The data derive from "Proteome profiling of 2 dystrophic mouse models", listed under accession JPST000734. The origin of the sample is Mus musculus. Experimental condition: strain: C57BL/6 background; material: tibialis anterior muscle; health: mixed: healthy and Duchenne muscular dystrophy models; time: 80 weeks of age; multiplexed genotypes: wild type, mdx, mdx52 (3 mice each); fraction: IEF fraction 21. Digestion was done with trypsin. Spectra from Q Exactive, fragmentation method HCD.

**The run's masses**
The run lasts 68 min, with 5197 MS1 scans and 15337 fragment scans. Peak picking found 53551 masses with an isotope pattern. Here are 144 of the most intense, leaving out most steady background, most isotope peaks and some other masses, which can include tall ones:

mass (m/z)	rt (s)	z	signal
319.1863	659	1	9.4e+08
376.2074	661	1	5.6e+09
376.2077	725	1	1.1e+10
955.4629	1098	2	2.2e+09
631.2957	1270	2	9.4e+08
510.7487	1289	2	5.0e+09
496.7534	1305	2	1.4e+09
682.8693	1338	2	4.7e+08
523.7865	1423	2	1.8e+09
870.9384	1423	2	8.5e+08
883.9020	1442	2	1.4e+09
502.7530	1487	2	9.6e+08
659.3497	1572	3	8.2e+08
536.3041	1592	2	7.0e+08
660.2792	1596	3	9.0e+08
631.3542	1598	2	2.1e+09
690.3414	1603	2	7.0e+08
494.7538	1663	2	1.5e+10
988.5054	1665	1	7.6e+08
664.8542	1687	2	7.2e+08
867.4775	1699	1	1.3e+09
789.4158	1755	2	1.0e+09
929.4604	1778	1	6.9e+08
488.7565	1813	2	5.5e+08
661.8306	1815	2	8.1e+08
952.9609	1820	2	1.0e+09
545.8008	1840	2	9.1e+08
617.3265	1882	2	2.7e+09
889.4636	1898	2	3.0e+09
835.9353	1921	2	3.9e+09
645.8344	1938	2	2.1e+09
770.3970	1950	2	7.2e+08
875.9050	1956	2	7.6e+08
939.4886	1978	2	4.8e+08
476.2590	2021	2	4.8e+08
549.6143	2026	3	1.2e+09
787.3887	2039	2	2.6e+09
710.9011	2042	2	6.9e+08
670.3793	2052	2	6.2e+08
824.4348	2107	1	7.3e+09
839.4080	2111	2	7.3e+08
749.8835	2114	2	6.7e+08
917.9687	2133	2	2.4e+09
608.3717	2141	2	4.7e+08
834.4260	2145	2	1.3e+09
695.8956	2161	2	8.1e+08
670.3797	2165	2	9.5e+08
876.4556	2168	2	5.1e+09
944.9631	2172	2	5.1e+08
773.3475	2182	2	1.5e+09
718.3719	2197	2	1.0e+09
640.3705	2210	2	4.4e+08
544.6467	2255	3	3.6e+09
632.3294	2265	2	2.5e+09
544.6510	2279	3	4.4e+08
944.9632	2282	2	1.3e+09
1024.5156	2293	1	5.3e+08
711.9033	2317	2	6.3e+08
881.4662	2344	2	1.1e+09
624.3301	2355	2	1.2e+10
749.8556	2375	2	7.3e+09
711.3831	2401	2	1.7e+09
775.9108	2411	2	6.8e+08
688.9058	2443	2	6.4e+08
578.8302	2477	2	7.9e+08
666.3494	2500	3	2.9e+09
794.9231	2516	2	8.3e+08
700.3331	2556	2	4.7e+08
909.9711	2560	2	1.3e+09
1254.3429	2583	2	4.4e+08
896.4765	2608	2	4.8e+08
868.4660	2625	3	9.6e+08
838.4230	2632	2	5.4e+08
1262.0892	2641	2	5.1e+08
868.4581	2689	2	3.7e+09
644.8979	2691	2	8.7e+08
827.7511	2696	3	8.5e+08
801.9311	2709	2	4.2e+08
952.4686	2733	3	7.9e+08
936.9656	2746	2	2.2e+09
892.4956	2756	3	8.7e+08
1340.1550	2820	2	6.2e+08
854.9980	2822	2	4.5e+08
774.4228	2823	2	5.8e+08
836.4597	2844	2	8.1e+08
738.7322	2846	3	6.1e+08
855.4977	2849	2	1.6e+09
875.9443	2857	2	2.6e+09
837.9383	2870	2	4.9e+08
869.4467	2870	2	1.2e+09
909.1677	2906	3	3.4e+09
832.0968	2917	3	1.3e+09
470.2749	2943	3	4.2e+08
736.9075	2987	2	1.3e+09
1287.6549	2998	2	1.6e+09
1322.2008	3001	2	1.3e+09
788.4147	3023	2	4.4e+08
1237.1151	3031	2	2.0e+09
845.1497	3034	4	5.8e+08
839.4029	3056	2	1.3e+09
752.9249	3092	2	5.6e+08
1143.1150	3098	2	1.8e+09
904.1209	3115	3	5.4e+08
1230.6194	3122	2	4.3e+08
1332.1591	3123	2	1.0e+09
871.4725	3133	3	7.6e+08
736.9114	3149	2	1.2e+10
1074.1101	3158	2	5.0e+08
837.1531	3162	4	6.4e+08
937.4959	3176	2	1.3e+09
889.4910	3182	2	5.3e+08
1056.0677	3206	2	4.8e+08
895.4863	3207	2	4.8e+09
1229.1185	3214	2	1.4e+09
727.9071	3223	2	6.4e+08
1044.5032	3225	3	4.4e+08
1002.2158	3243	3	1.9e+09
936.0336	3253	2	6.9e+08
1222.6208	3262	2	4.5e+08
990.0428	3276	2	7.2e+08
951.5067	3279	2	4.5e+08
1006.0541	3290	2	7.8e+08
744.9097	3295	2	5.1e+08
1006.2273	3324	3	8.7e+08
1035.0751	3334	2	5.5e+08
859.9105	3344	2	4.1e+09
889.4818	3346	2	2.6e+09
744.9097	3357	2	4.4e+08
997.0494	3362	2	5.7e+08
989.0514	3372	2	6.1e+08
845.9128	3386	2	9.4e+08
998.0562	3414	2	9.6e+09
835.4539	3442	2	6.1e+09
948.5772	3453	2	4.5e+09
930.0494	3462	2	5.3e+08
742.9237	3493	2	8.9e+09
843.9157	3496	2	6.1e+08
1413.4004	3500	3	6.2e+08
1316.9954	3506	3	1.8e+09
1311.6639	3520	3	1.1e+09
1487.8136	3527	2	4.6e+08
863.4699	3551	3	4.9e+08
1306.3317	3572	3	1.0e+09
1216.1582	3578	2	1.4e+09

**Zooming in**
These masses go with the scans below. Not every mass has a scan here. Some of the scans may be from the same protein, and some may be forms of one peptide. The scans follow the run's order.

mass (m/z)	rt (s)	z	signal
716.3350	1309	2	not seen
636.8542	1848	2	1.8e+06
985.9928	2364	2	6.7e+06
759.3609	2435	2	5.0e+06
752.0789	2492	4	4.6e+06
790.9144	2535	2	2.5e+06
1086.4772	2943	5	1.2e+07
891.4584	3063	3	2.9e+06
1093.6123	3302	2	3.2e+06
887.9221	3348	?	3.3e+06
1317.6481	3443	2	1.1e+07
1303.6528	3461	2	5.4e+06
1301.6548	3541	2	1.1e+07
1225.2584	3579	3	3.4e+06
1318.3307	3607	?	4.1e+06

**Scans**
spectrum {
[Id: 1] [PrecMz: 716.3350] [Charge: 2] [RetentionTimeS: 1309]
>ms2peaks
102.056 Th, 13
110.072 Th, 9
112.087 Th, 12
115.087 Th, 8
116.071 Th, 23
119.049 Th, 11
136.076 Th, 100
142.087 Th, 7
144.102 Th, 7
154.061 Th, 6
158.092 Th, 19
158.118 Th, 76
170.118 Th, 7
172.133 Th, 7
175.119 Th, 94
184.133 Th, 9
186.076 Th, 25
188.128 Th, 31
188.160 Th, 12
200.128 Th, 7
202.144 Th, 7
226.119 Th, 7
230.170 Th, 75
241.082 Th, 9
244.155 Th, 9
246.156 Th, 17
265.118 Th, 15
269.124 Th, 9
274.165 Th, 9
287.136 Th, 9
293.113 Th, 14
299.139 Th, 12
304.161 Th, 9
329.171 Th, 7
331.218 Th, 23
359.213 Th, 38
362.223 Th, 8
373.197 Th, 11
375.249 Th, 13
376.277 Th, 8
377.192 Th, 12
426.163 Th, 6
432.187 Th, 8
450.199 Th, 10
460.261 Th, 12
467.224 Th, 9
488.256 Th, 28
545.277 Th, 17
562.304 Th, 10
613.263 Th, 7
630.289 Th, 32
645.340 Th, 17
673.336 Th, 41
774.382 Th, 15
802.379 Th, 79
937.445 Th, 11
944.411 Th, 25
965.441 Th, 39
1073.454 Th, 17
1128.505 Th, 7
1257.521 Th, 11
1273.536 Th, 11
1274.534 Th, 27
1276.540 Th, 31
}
Labelled peaks:
175.119,y1
304.161,y2
467.224,y3
630.289,y4
944.411,y7
1073.454,y8
359.213,b1
488.256,b2
545.277,b3
673.336,b4
802.379,b5
965.441,b6
1128.505,b7
158.092,y1-NH3
287.136,y2-NH3
450.199,y3-NH3
613.263,y4-NH3
331.218,a1
460.261,a2
645.340,a4
774.382,a5
937.445,a6
265.118,int EY-CO
293.113,int EY
102.056,imm E
112.087,imm R-NH3
136.076,imm Y
230.170,whole tag
Ranking:
1. [TMT6plex]-EEGQEYYER (firm)
Source protein: Titin (Ttn, A2ASS6)

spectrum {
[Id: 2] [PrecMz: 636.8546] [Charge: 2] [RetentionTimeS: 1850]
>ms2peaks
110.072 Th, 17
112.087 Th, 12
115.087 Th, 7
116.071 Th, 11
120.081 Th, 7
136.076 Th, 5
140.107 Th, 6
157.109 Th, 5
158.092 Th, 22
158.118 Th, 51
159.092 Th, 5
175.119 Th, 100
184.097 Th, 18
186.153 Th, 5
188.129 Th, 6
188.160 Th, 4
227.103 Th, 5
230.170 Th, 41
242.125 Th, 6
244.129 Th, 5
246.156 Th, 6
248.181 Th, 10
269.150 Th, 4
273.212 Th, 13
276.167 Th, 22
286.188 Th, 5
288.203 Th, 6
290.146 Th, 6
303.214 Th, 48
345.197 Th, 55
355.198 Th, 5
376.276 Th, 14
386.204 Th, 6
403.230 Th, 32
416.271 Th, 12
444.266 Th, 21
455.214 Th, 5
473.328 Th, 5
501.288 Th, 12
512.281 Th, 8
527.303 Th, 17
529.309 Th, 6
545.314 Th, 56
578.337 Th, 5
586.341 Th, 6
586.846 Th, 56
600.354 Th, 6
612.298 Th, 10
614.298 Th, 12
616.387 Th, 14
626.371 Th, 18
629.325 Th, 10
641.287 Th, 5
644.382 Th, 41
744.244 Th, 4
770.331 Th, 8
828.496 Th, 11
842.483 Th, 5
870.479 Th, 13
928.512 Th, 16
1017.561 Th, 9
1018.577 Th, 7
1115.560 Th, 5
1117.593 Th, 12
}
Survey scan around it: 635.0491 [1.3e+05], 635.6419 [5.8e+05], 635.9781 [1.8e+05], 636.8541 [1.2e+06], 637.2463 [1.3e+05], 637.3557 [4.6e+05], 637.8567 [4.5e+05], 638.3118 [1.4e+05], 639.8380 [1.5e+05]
Labelled peaks:
175.119,y1
403.230,y2
629.325,y4
928.512,y7
345.197,b1
444.266,b2
545.314,b3
644.382,b4
870.479,b6
157.109,y1-H2O
158.092,y1-NH3
386.204,y2-NH3
612.298,y4-NH3
527.303,b3-H2O
626.371,b4-H2O
416.271,a2
616.387,a4
842.483,a6
227.103,int PE
455.214,int PEK[Succinyl]
112.087,imm R-NH3
230.170,whole tag
Ranking:
1. [TMT6plex]-DVTVPEK[Succinyl]R (good)
Source protein: Titin (Ttn, A2ASS6)

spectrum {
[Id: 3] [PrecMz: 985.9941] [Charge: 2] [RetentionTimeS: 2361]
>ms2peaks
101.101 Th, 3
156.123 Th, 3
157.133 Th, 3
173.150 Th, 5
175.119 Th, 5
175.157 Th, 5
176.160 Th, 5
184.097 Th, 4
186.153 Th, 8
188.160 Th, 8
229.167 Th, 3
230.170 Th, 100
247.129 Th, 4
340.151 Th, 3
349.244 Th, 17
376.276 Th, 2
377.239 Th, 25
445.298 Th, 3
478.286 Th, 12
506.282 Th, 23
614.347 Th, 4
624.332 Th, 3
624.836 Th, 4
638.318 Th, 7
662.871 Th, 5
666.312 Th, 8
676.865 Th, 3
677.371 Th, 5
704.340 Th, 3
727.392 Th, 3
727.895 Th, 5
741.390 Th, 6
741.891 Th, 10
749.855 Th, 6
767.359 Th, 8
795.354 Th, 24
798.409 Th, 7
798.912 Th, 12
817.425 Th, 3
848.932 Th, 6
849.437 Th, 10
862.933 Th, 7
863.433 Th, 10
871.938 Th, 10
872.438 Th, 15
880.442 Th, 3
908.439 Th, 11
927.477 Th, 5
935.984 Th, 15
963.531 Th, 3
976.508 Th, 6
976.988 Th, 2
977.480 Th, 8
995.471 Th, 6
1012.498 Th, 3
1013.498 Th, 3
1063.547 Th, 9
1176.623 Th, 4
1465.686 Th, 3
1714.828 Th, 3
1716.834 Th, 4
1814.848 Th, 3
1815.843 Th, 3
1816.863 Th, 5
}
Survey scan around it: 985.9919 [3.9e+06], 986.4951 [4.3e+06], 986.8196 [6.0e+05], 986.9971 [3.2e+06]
Labelled peaks:
376.276,y1
976.508,y5
1063.547,y6
1176.623,y7
377.239,b1
506.282,b2
666.312,b3
795.354,b4
908.439,b5
995.471,b6
349.244,a1
478.286,a2
638.318,a3
767.359,a4
880.442,a5
976.988,p-H2O++
977.480,p-NH3++
230.170,whole tag
Ranking:
1. [TMT6plex]-FEC[Carbamidomethyl]EISK[Succinyl]ENEK[TMT6plex] (good)
Source protein: Titin (Ttn, A2ASS6)

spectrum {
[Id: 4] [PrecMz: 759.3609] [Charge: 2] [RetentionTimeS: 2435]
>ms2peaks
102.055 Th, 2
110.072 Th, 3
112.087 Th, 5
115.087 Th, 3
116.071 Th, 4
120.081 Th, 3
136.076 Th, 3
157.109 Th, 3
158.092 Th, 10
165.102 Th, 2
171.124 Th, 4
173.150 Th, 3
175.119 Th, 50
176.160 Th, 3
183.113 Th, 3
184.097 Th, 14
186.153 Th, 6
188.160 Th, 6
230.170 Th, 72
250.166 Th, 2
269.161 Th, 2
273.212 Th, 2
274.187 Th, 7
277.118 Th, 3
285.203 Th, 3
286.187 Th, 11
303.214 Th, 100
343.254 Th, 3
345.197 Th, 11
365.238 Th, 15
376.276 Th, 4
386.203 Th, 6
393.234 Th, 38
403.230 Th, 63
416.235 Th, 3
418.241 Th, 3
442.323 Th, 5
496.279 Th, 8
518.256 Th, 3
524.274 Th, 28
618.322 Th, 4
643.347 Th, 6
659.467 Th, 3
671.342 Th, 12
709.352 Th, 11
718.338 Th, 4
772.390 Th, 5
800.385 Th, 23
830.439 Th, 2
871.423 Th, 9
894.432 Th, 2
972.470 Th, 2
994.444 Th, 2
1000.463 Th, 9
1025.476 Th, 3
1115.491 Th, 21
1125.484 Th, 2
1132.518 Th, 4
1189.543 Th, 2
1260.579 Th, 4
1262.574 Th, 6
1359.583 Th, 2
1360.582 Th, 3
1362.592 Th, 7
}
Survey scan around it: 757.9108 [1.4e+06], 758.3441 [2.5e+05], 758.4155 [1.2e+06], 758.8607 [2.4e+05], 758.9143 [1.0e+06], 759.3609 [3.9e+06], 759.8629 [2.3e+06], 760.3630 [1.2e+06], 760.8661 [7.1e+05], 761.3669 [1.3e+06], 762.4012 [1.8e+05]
Labelled peaks:
175.119,y1
403.230,y2
518.256,y3
718.338,y5
994.444,y7
1125.484,y8
393.234,b1
524.274,b2
671.342,b3
800.385,b4
871.423,b5
1000.463,b6
1115.491,b7
157.109,y1-H2O
158.092,y1-NH3
386.203,y2-NH3
365.238,a1
496.279,a2
643.347,a3
772.390,a4
972.470,a6
277.118,int FE
102.055,imm E
112.087,imm R-NH3
120.081,imm F
136.076,imm Y
230.170,whole tag
Ranking:
1. [TMT6plex]-YMFEAEDK[Succinyl]R (good)
Source protein: Titin (Ttn, A2ASS6)

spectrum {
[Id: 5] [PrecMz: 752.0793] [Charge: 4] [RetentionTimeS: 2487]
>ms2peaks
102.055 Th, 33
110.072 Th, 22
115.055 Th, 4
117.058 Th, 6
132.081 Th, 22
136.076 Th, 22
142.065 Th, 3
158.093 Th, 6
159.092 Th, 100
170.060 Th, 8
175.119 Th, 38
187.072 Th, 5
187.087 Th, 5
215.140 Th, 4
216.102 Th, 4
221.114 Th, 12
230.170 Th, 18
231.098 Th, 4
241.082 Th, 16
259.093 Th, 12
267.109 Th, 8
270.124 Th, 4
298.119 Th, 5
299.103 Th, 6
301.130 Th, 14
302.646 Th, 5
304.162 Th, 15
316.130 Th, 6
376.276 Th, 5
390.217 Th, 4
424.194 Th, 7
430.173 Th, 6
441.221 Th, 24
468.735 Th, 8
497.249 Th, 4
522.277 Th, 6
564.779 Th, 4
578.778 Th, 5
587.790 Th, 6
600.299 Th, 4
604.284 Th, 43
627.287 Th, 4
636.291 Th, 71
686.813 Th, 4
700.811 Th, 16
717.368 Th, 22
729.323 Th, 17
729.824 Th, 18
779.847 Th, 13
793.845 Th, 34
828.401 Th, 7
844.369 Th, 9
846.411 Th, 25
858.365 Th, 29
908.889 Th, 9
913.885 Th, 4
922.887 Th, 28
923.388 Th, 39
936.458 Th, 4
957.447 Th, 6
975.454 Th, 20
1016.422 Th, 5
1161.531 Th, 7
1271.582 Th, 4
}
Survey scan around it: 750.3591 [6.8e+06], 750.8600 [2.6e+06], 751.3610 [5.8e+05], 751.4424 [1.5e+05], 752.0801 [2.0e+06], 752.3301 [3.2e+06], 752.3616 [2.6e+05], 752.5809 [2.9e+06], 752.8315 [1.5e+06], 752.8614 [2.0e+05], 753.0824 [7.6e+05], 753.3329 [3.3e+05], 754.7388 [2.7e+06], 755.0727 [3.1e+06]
Labelled peaks:
175.119,y1
304.162,y2
441.221,y3
221.114,y3++
604.284,y4
302.646,y4++
717.368,y5
846.411,y6
975.454,y7
1161.531,y8
522.277,b2
936.458,b5
468.735,b5++
497.249,b6++
578.778,b7++
1271.582,b8
636.291,b8++
700.811,b9++
729.323,b10++
793.845,b11++
858.365,b12++
922.887,b13++
158.093,y1-NH3
424.194,y3-NH3
828.401,y6-H2O
957.447,y7-H2O
627.287,b8-H2O++
913.885,b13-H2O++
187.072,int EG
231.098,int EE-CO
241.082,int EE-H2O
259.093,int EE
267.109,int HE
298.119,int EW-H2O
301.130,int YH
316.130,int EW
430.173,int YHE
102.055,imm E
110.072,imm H
136.076,imm Y
159.092,imm W
230.170,whole tag
729.824,b10++ M+1
923.388,b13++ M+1
Ranking:
1. [TMT6plex]-YEREEGYDEGEEEWEEIYHER (firm)
Source protein: Titin (Ttn, A2ASS6)

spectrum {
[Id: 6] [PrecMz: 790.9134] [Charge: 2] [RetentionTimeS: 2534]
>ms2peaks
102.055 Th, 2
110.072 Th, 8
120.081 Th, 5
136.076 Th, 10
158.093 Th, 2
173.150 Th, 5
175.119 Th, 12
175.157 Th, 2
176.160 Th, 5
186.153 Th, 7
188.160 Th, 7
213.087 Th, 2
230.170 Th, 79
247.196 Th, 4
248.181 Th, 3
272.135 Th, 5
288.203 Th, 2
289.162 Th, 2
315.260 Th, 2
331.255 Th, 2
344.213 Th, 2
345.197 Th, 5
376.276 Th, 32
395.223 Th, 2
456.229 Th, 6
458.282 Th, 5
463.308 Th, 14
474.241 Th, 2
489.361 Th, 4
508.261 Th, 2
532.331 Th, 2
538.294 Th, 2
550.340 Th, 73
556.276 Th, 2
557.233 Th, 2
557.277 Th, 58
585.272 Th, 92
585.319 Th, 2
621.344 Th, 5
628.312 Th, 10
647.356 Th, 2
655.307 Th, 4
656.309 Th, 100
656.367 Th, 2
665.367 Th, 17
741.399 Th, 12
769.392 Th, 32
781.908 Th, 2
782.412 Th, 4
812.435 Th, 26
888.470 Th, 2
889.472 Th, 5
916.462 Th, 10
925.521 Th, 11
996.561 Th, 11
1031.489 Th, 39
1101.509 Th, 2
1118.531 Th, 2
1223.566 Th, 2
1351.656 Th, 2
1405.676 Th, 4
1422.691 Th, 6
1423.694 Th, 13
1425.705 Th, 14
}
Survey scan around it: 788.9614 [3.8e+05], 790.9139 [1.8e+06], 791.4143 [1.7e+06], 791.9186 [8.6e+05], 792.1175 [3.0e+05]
Labelled peaks:
376.276,y1
463.308,y2
550.340,y3
665.367,y4
812.435,y5
925.521,y6
996.561,y7
456.229,b2
585.272,b3
656.309,b4
769.392,b5
916.462,b6
1031.489,b7
1118.531,b8
532.331,y3-H2O
647.356,y4-H2O
557.277,a3
628.312,a4
741.399,a5
888.470,a6
781.908,p-H2O++
102.055,imm E
120.081,imm F
230.170,whole tag
Ranking:
1. [TMT6plex]-N[Ammonia-loss]EEAIFDSSK[TMT6plex] (tentative)
Source protein: Titin (Ttn, A2ASS6), if the peptide is right

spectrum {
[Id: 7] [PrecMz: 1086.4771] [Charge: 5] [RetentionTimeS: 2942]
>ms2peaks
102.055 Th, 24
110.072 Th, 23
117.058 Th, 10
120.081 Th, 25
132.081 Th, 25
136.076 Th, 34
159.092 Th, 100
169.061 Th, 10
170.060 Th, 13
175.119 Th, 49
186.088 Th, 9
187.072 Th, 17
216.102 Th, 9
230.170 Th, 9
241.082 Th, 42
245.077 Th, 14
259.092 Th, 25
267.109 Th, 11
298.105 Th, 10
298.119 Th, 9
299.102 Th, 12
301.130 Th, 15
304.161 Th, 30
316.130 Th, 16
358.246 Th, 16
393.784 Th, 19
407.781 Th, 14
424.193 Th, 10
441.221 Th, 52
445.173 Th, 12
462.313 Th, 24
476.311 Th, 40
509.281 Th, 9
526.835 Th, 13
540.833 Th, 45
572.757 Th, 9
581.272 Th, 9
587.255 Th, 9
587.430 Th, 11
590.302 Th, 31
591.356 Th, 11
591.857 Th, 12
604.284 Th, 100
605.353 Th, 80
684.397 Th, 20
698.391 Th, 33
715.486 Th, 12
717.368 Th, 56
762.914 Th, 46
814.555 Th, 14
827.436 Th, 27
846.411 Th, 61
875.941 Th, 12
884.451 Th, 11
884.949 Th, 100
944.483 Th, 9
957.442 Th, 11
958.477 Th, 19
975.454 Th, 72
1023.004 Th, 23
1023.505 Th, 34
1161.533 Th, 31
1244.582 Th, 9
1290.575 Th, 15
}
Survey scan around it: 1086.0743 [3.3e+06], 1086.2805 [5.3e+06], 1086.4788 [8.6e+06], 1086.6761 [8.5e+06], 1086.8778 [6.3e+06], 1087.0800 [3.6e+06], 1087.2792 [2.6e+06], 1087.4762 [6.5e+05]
Labelled peaks:
175.119,y1
304.161,y2
441.221,y3
604.284,y4
717.368,y5
846.411,y6
975.454,y7
1161.533,y8
581.272,y8++
1290.575,y9
587.430,b1
715.486,b2
358.246,b2++
814.555,b3
407.781,b3++
476.311,b4++
540.833,b5++
605.353,b6++
698.391,b7++
762.914,b8++
827.436,b9++
884.949,b10++
590.302,b10+++
958.477,b11++
1023.004,b12++
1244.582,b16++
424.193,y3-NH3
587.255,y4-NH3
957.442,y7-H2O
572.757,y8-NH3++
875.941,b10-H2O++
169.061,int EG-H2O
186.088,int GQ
187.072,int EG
241.082,int EE-H2O
245.077,int ED
259.092,int EE
267.109,int HE
298.119,int EW-H2O
301.130,int YH
316.130,int EW
445.173,int EEW
102.055,imm E
110.072,imm H
120.081,imm F
136.076,imm Y
159.092,imm W
230.170,whole tag
1023.505,b12++ M+1
Ranking:
1. [TMT6plex]-K[TMT6plex]QVHEEWEEDFEEGQEYYEREEGYDEGEEEWEEIYHER at M+2 (good)
Source protein: Titin (Ttn, A2ASS6)

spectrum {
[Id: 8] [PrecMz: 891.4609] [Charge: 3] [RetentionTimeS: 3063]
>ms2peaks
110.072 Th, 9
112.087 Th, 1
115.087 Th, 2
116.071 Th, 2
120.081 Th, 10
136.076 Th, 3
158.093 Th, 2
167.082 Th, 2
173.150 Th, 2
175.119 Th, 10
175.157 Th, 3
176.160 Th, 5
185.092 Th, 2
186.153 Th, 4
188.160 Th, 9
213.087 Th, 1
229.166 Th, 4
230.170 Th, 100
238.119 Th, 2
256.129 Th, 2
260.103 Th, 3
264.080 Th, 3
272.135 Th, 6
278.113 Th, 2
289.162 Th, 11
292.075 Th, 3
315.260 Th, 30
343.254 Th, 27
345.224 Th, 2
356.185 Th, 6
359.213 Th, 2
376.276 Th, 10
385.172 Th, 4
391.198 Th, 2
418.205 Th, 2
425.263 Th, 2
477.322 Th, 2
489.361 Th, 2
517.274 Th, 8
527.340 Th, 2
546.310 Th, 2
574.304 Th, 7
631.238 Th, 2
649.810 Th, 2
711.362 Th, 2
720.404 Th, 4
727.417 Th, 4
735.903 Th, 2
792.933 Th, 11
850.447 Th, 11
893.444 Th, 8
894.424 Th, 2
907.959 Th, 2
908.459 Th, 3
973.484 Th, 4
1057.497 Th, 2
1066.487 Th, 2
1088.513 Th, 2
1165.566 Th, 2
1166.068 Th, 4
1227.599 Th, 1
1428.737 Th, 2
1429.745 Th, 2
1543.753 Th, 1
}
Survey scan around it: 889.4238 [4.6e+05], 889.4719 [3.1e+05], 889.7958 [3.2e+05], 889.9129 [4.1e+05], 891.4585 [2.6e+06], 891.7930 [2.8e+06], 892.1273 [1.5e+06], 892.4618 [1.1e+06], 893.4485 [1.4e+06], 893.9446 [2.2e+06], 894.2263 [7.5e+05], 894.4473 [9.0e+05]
Labelled peaks:
175.119,y1
289.162,y2
418.205,y3
517.274,y4
894.424,y7
1057.497,y8
1227.599,y10
792.933,y11++
850.447,y12++
907.959,y13++
1165.566,y18++
343.254,b1
527.340,b3
727.417,b5
973.484,b7
1088.513,b8
158.093,y1-NH3
272.135,y2-NH3
1428.737,b9-NH3
315.260,a1
238.119,int PSA-H2O
256.129,int PSA
385.172,int PSAE
631.238,int PSAEMN[Deamidated]
112.087,imm R-NH3
120.081,imm F
136.076,imm Y
230.170,whole tag
908.459,y13++ M+1
1166.068,y18++ M+1
1429.745,b9-NH3 M+1
Ranking:
1. [TMT6plex]-IPSAEMN[Deamidated]DK[TMT6plex]GLYTFEVENR (firm)
Source protein: Titin (Ttn, A2ASS6)

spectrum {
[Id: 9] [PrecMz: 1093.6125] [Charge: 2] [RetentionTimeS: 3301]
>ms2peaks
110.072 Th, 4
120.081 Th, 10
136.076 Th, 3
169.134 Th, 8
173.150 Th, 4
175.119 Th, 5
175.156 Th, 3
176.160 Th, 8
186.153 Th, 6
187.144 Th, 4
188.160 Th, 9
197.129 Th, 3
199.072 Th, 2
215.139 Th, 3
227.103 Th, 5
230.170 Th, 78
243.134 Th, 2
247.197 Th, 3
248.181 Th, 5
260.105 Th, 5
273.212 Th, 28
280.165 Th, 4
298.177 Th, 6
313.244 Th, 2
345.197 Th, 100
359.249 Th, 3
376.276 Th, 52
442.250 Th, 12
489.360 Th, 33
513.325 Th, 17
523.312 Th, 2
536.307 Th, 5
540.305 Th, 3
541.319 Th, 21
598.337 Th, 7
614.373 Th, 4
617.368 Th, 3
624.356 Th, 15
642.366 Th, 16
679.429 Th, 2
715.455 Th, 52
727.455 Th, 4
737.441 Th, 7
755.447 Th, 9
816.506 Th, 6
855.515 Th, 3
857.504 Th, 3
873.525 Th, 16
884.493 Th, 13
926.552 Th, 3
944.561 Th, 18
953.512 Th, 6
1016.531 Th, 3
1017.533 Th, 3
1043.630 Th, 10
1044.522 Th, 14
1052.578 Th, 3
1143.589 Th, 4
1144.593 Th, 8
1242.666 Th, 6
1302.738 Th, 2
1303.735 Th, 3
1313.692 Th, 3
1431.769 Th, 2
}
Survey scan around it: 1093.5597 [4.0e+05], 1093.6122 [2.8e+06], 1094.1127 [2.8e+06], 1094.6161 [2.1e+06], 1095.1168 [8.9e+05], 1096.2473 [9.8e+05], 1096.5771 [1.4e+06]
Labelled peaks:
376.276,y1
489.360,y2
715.455,y4
816.506,y5
873.525,y6
944.561,y7
1043.630,y8
1302.738,y10
1431.769,y11
345.197,b1
442.250,b2
541.319,b3
642.366,b4
755.447,b5
884.493,b6
1044.522,b7
1143.589,b8
1242.666,b9
1313.692,b10
359.249,y1-NH3
855.515,y6-H2O
926.552,y7-H2O
523.312,b3-H2O
624.356,b4-H2O
737.441,b5-H2O
513.325,a3
614.373,a4
727.455,a5
1016.531,a7
169.134,int PV-CO
187.144,int TL-CO
197.129,int PV
215.139,int TL
227.103,int PE
243.134,int LE
260.105,int C[Carbamidomethyl]V
280.165,int PVT-H2O
298.177,int PVT
540.305,int PVTLE
230.170,whole tag
1017.533,a7 M+1
Ranking:
1. [TMT6plex]-DPVTLEC[Carbamidomethyl]VVAGTPELK[TMT6plex] (firm)
Source protein: Titin (Ttn, A2ASS6)

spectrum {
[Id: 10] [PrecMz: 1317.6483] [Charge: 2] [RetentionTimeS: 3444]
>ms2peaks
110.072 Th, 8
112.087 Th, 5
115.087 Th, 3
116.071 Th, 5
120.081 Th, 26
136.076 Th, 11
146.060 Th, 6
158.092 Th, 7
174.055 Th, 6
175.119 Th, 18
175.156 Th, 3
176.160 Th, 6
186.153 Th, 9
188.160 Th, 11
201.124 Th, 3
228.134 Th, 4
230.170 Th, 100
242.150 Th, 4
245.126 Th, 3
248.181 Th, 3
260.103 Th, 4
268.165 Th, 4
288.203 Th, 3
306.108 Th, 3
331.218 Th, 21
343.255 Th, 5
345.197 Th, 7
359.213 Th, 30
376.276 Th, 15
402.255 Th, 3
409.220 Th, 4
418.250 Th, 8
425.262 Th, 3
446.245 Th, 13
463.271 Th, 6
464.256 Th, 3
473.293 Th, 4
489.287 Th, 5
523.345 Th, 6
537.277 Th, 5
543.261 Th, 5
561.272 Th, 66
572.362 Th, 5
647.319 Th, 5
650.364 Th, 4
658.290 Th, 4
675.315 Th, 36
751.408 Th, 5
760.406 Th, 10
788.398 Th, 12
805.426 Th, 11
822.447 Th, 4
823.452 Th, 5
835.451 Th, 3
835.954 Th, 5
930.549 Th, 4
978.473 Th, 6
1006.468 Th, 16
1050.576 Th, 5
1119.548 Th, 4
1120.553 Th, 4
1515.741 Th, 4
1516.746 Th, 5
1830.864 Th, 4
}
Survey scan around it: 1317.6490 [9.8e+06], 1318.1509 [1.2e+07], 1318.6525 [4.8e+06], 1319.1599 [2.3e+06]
Labelled peaks:
175.119,y1
409.220,y3
537.277,y4
650.364,y5
751.408,y6
822.447,y7
1515.741,y13
359.213,b1
446.245,b2
561.272,b3
675.315,b4
788.398,b5
1006.468,b6
1119.548,b7
158.092,y1-NH3
245.126,y2-NH3
805.426,y7-NH3
543.261,b3-H2O
658.290,b4-NH3
331.218,a1
418.250,a2
647.319,a4
760.406,a5
978.473,a6
201.124,int IS
228.134,int NI
242.150,int LQ
112.087,imm R-NH3
120.081,imm F
136.076,imm Y
230.170,whole tag
1120.553,b7 M+1
1516.746,y13 M+1
Ranking:
1. [TMT6plex]-ESDNIW[Dioxidation]ISYSENIATLQFSR (good)
Source protein: Titin (Ttn, A2ASS6)

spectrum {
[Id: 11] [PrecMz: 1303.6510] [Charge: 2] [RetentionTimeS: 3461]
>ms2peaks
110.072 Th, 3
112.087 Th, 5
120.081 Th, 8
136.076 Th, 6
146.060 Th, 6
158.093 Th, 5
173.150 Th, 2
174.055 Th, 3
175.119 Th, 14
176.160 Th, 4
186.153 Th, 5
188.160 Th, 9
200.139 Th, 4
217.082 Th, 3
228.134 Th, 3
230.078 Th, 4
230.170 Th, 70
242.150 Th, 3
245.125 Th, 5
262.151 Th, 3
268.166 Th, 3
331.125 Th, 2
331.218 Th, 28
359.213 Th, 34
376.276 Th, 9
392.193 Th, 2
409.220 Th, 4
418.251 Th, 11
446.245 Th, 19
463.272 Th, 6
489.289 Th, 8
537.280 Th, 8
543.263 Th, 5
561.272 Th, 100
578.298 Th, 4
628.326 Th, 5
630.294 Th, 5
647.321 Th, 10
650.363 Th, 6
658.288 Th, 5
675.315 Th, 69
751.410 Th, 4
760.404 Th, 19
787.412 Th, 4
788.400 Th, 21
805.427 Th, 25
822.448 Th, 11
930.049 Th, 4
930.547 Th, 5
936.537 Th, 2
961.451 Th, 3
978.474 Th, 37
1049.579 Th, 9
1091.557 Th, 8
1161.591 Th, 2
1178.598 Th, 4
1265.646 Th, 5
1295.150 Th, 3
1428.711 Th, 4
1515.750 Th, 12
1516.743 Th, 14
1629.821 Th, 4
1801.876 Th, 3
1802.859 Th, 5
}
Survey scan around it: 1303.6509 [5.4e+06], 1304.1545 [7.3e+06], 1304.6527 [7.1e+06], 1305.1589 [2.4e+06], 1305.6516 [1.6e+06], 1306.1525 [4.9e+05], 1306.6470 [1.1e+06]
Relative to scan 10, the neutral mass is about 27.99 Da lighter. Recurring here: that scan's b5, y1, y3, y4, y5, y6, y7 and y13. Moved by the same mass: scan 10's b6 to 978.474, b7 to 1091.557.
Labelled peaks:
175.119,y1
262.151,y2
409.220,y3
537.280,y4
650.363,y5
751.410,y6
822.448,y7
1049.579,y9
1265.646,y11
1515.750,y13
359.213,b1
446.245,b2
561.272,b3
675.315,b4
788.400,b5
978.474,b6
1091.557,b7
1178.598,b8
158.093,y1-NH3
245.125,y2-NH3
392.193,y3-NH3
805.427,y7-NH3
1161.591,y10-NH3
1801.876,y15-NH3
543.263,b3-H2O
658.288,b4-NH3
961.451,b6-NH3
331.218,a1
418.251,a2
647.321,a4
760.404,a5
1295.150,p-NH3++
200.139,int NI-CO
217.082,int SE
228.134,int NI
230.078,int DN
242.150,int LQ
331.125,int SEN
112.087,imm R-NH3
120.081,imm F
136.076,imm Y
230.170,whole tag
1516.743,y13 M+1
Ranking:
1. [TMT6plex]-ESDNIW[Trp->Kynurenin]ISYSENIATLQFSR (good)
Source protein: Titin (Ttn, A2ASS6)

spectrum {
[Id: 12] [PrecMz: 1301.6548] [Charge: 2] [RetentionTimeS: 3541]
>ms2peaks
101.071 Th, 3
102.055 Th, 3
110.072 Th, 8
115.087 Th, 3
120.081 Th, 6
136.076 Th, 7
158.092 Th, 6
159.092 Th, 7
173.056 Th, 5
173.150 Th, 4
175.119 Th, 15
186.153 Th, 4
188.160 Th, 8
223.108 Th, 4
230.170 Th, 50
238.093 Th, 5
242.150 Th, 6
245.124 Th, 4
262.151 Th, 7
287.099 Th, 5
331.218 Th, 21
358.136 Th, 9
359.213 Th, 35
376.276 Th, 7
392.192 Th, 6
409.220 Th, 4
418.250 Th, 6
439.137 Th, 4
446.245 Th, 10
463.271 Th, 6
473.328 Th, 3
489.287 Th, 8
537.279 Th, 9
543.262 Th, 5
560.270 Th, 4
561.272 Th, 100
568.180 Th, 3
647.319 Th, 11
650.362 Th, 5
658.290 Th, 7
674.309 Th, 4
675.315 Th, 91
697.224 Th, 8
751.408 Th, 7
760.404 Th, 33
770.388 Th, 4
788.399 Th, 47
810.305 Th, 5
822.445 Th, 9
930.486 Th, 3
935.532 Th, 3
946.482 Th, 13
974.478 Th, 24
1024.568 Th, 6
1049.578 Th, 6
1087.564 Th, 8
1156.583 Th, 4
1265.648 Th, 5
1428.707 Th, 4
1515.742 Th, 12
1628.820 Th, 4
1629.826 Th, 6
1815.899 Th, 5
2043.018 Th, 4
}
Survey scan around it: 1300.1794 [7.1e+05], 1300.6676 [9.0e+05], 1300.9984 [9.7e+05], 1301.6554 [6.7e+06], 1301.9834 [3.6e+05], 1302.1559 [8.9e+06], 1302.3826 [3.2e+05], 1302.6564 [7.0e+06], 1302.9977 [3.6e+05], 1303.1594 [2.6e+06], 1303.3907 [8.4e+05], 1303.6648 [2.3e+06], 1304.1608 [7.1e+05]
Relative to scan 11, this peptide measures about 3.99 Da lighter. Recurring here: that scan's y3, y4, y5, y6, y7, y9, y11 and y13. Moved by the same mass: scan 11's b6 to 974.478, b7 to 1087.564.
Labelled peaks:
175.119,y1
262.151,y2
409.220,y3
537.279,y4
650.362,y5
751.408,y6
822.445,y7
935.532,y8
1049.578,y9
1265.648,y11
1428.707,y12
1515.742,y13
1628.820,y14
359.213,b1
446.245,b2
561.272,b3
675.315,b4
788.399,b5
974.478,b6
1087.564,b7
158.092,y1-NH3
245.124,y2-NH3
392.192,y3-NH3
543.262,b3-H2O
658.290,b4-NH3
770.388,b5-H2O
1156.583,b8-H2O
331.218,a1
418.250,a2
647.319,a4
760.404,a5
946.482,a6
242.150,int LQ
101.071,imm Q
102.055,imm E
120.081,imm F
136.076,imm Y
159.092,imm W
230.170,whole tag
1629.826,y14 M+1
Ranking:
1. [TMT6plex]-ESDNIWISYSENIATLQFSR (firm)
Source protein: Titin (Ttn, A2ASS6)

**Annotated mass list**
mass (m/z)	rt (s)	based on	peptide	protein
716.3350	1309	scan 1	[TMT6plex]-EEGQEYYER	Ttn
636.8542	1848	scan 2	[TMT6plex]-DVTVPEK[Succinyl]R	Ttn
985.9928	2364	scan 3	[TMT6plex]-FEC[Carbamidomethyl]EISK[Succinyl]ENEK[TMT6plex]	Ttn
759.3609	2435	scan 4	[TMT6plex]-YMFEAEDK[Succinyl]R	Ttn
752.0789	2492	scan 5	[TMT6plex]-YEREEGYDEGEEEWEEIYHER	Ttn
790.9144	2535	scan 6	[TMT6plex]-N[Ammonia-loss]EEAIFDSSK[TMT6plex] (uncertain)	Ttn, if the peptide is right
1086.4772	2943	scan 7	[TMT6plex]-K[TMT6plex]QVHEEWEEDFEEGQEYYEREEGYDEGEEEWEEIYHER at M+2	Ttn
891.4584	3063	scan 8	[TMT6plex]-IPSAEMN[Deamidated]DK[TMT6plex]GLYTFEVENR	Ttn
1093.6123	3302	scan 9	[TMT6plex]-DPVTLEC[Carbamidomethyl]VVAGTPELK[TMT6plex]	Ttn
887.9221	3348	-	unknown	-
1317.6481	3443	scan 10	[TMT6plex]-ESDNIW[Dioxidation]ISYSENIATLQFSR	Ttn
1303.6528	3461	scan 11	[TMT6plex]-ESDNIW[Trp->Kynurenin]ISYSENIATLQFSR	Ttn
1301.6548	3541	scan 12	[TMT6plex]-ESDNIWISYSENIATLQFSR	Ttn
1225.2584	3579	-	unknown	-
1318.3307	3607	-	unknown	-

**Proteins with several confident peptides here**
- Scans 1, 2, 3, 4, 5, 7, 8, 9, 10, 11 and 12: 9 peptides of Titin (Ttn, A2ASS6). These scans cover residues 6044-6059, 7592-7610, 8423-8442, 9997-10034, 13283-13290, 13698-13706 and 14182-14192 of its 35213 residues. Scan 6 may belong here too.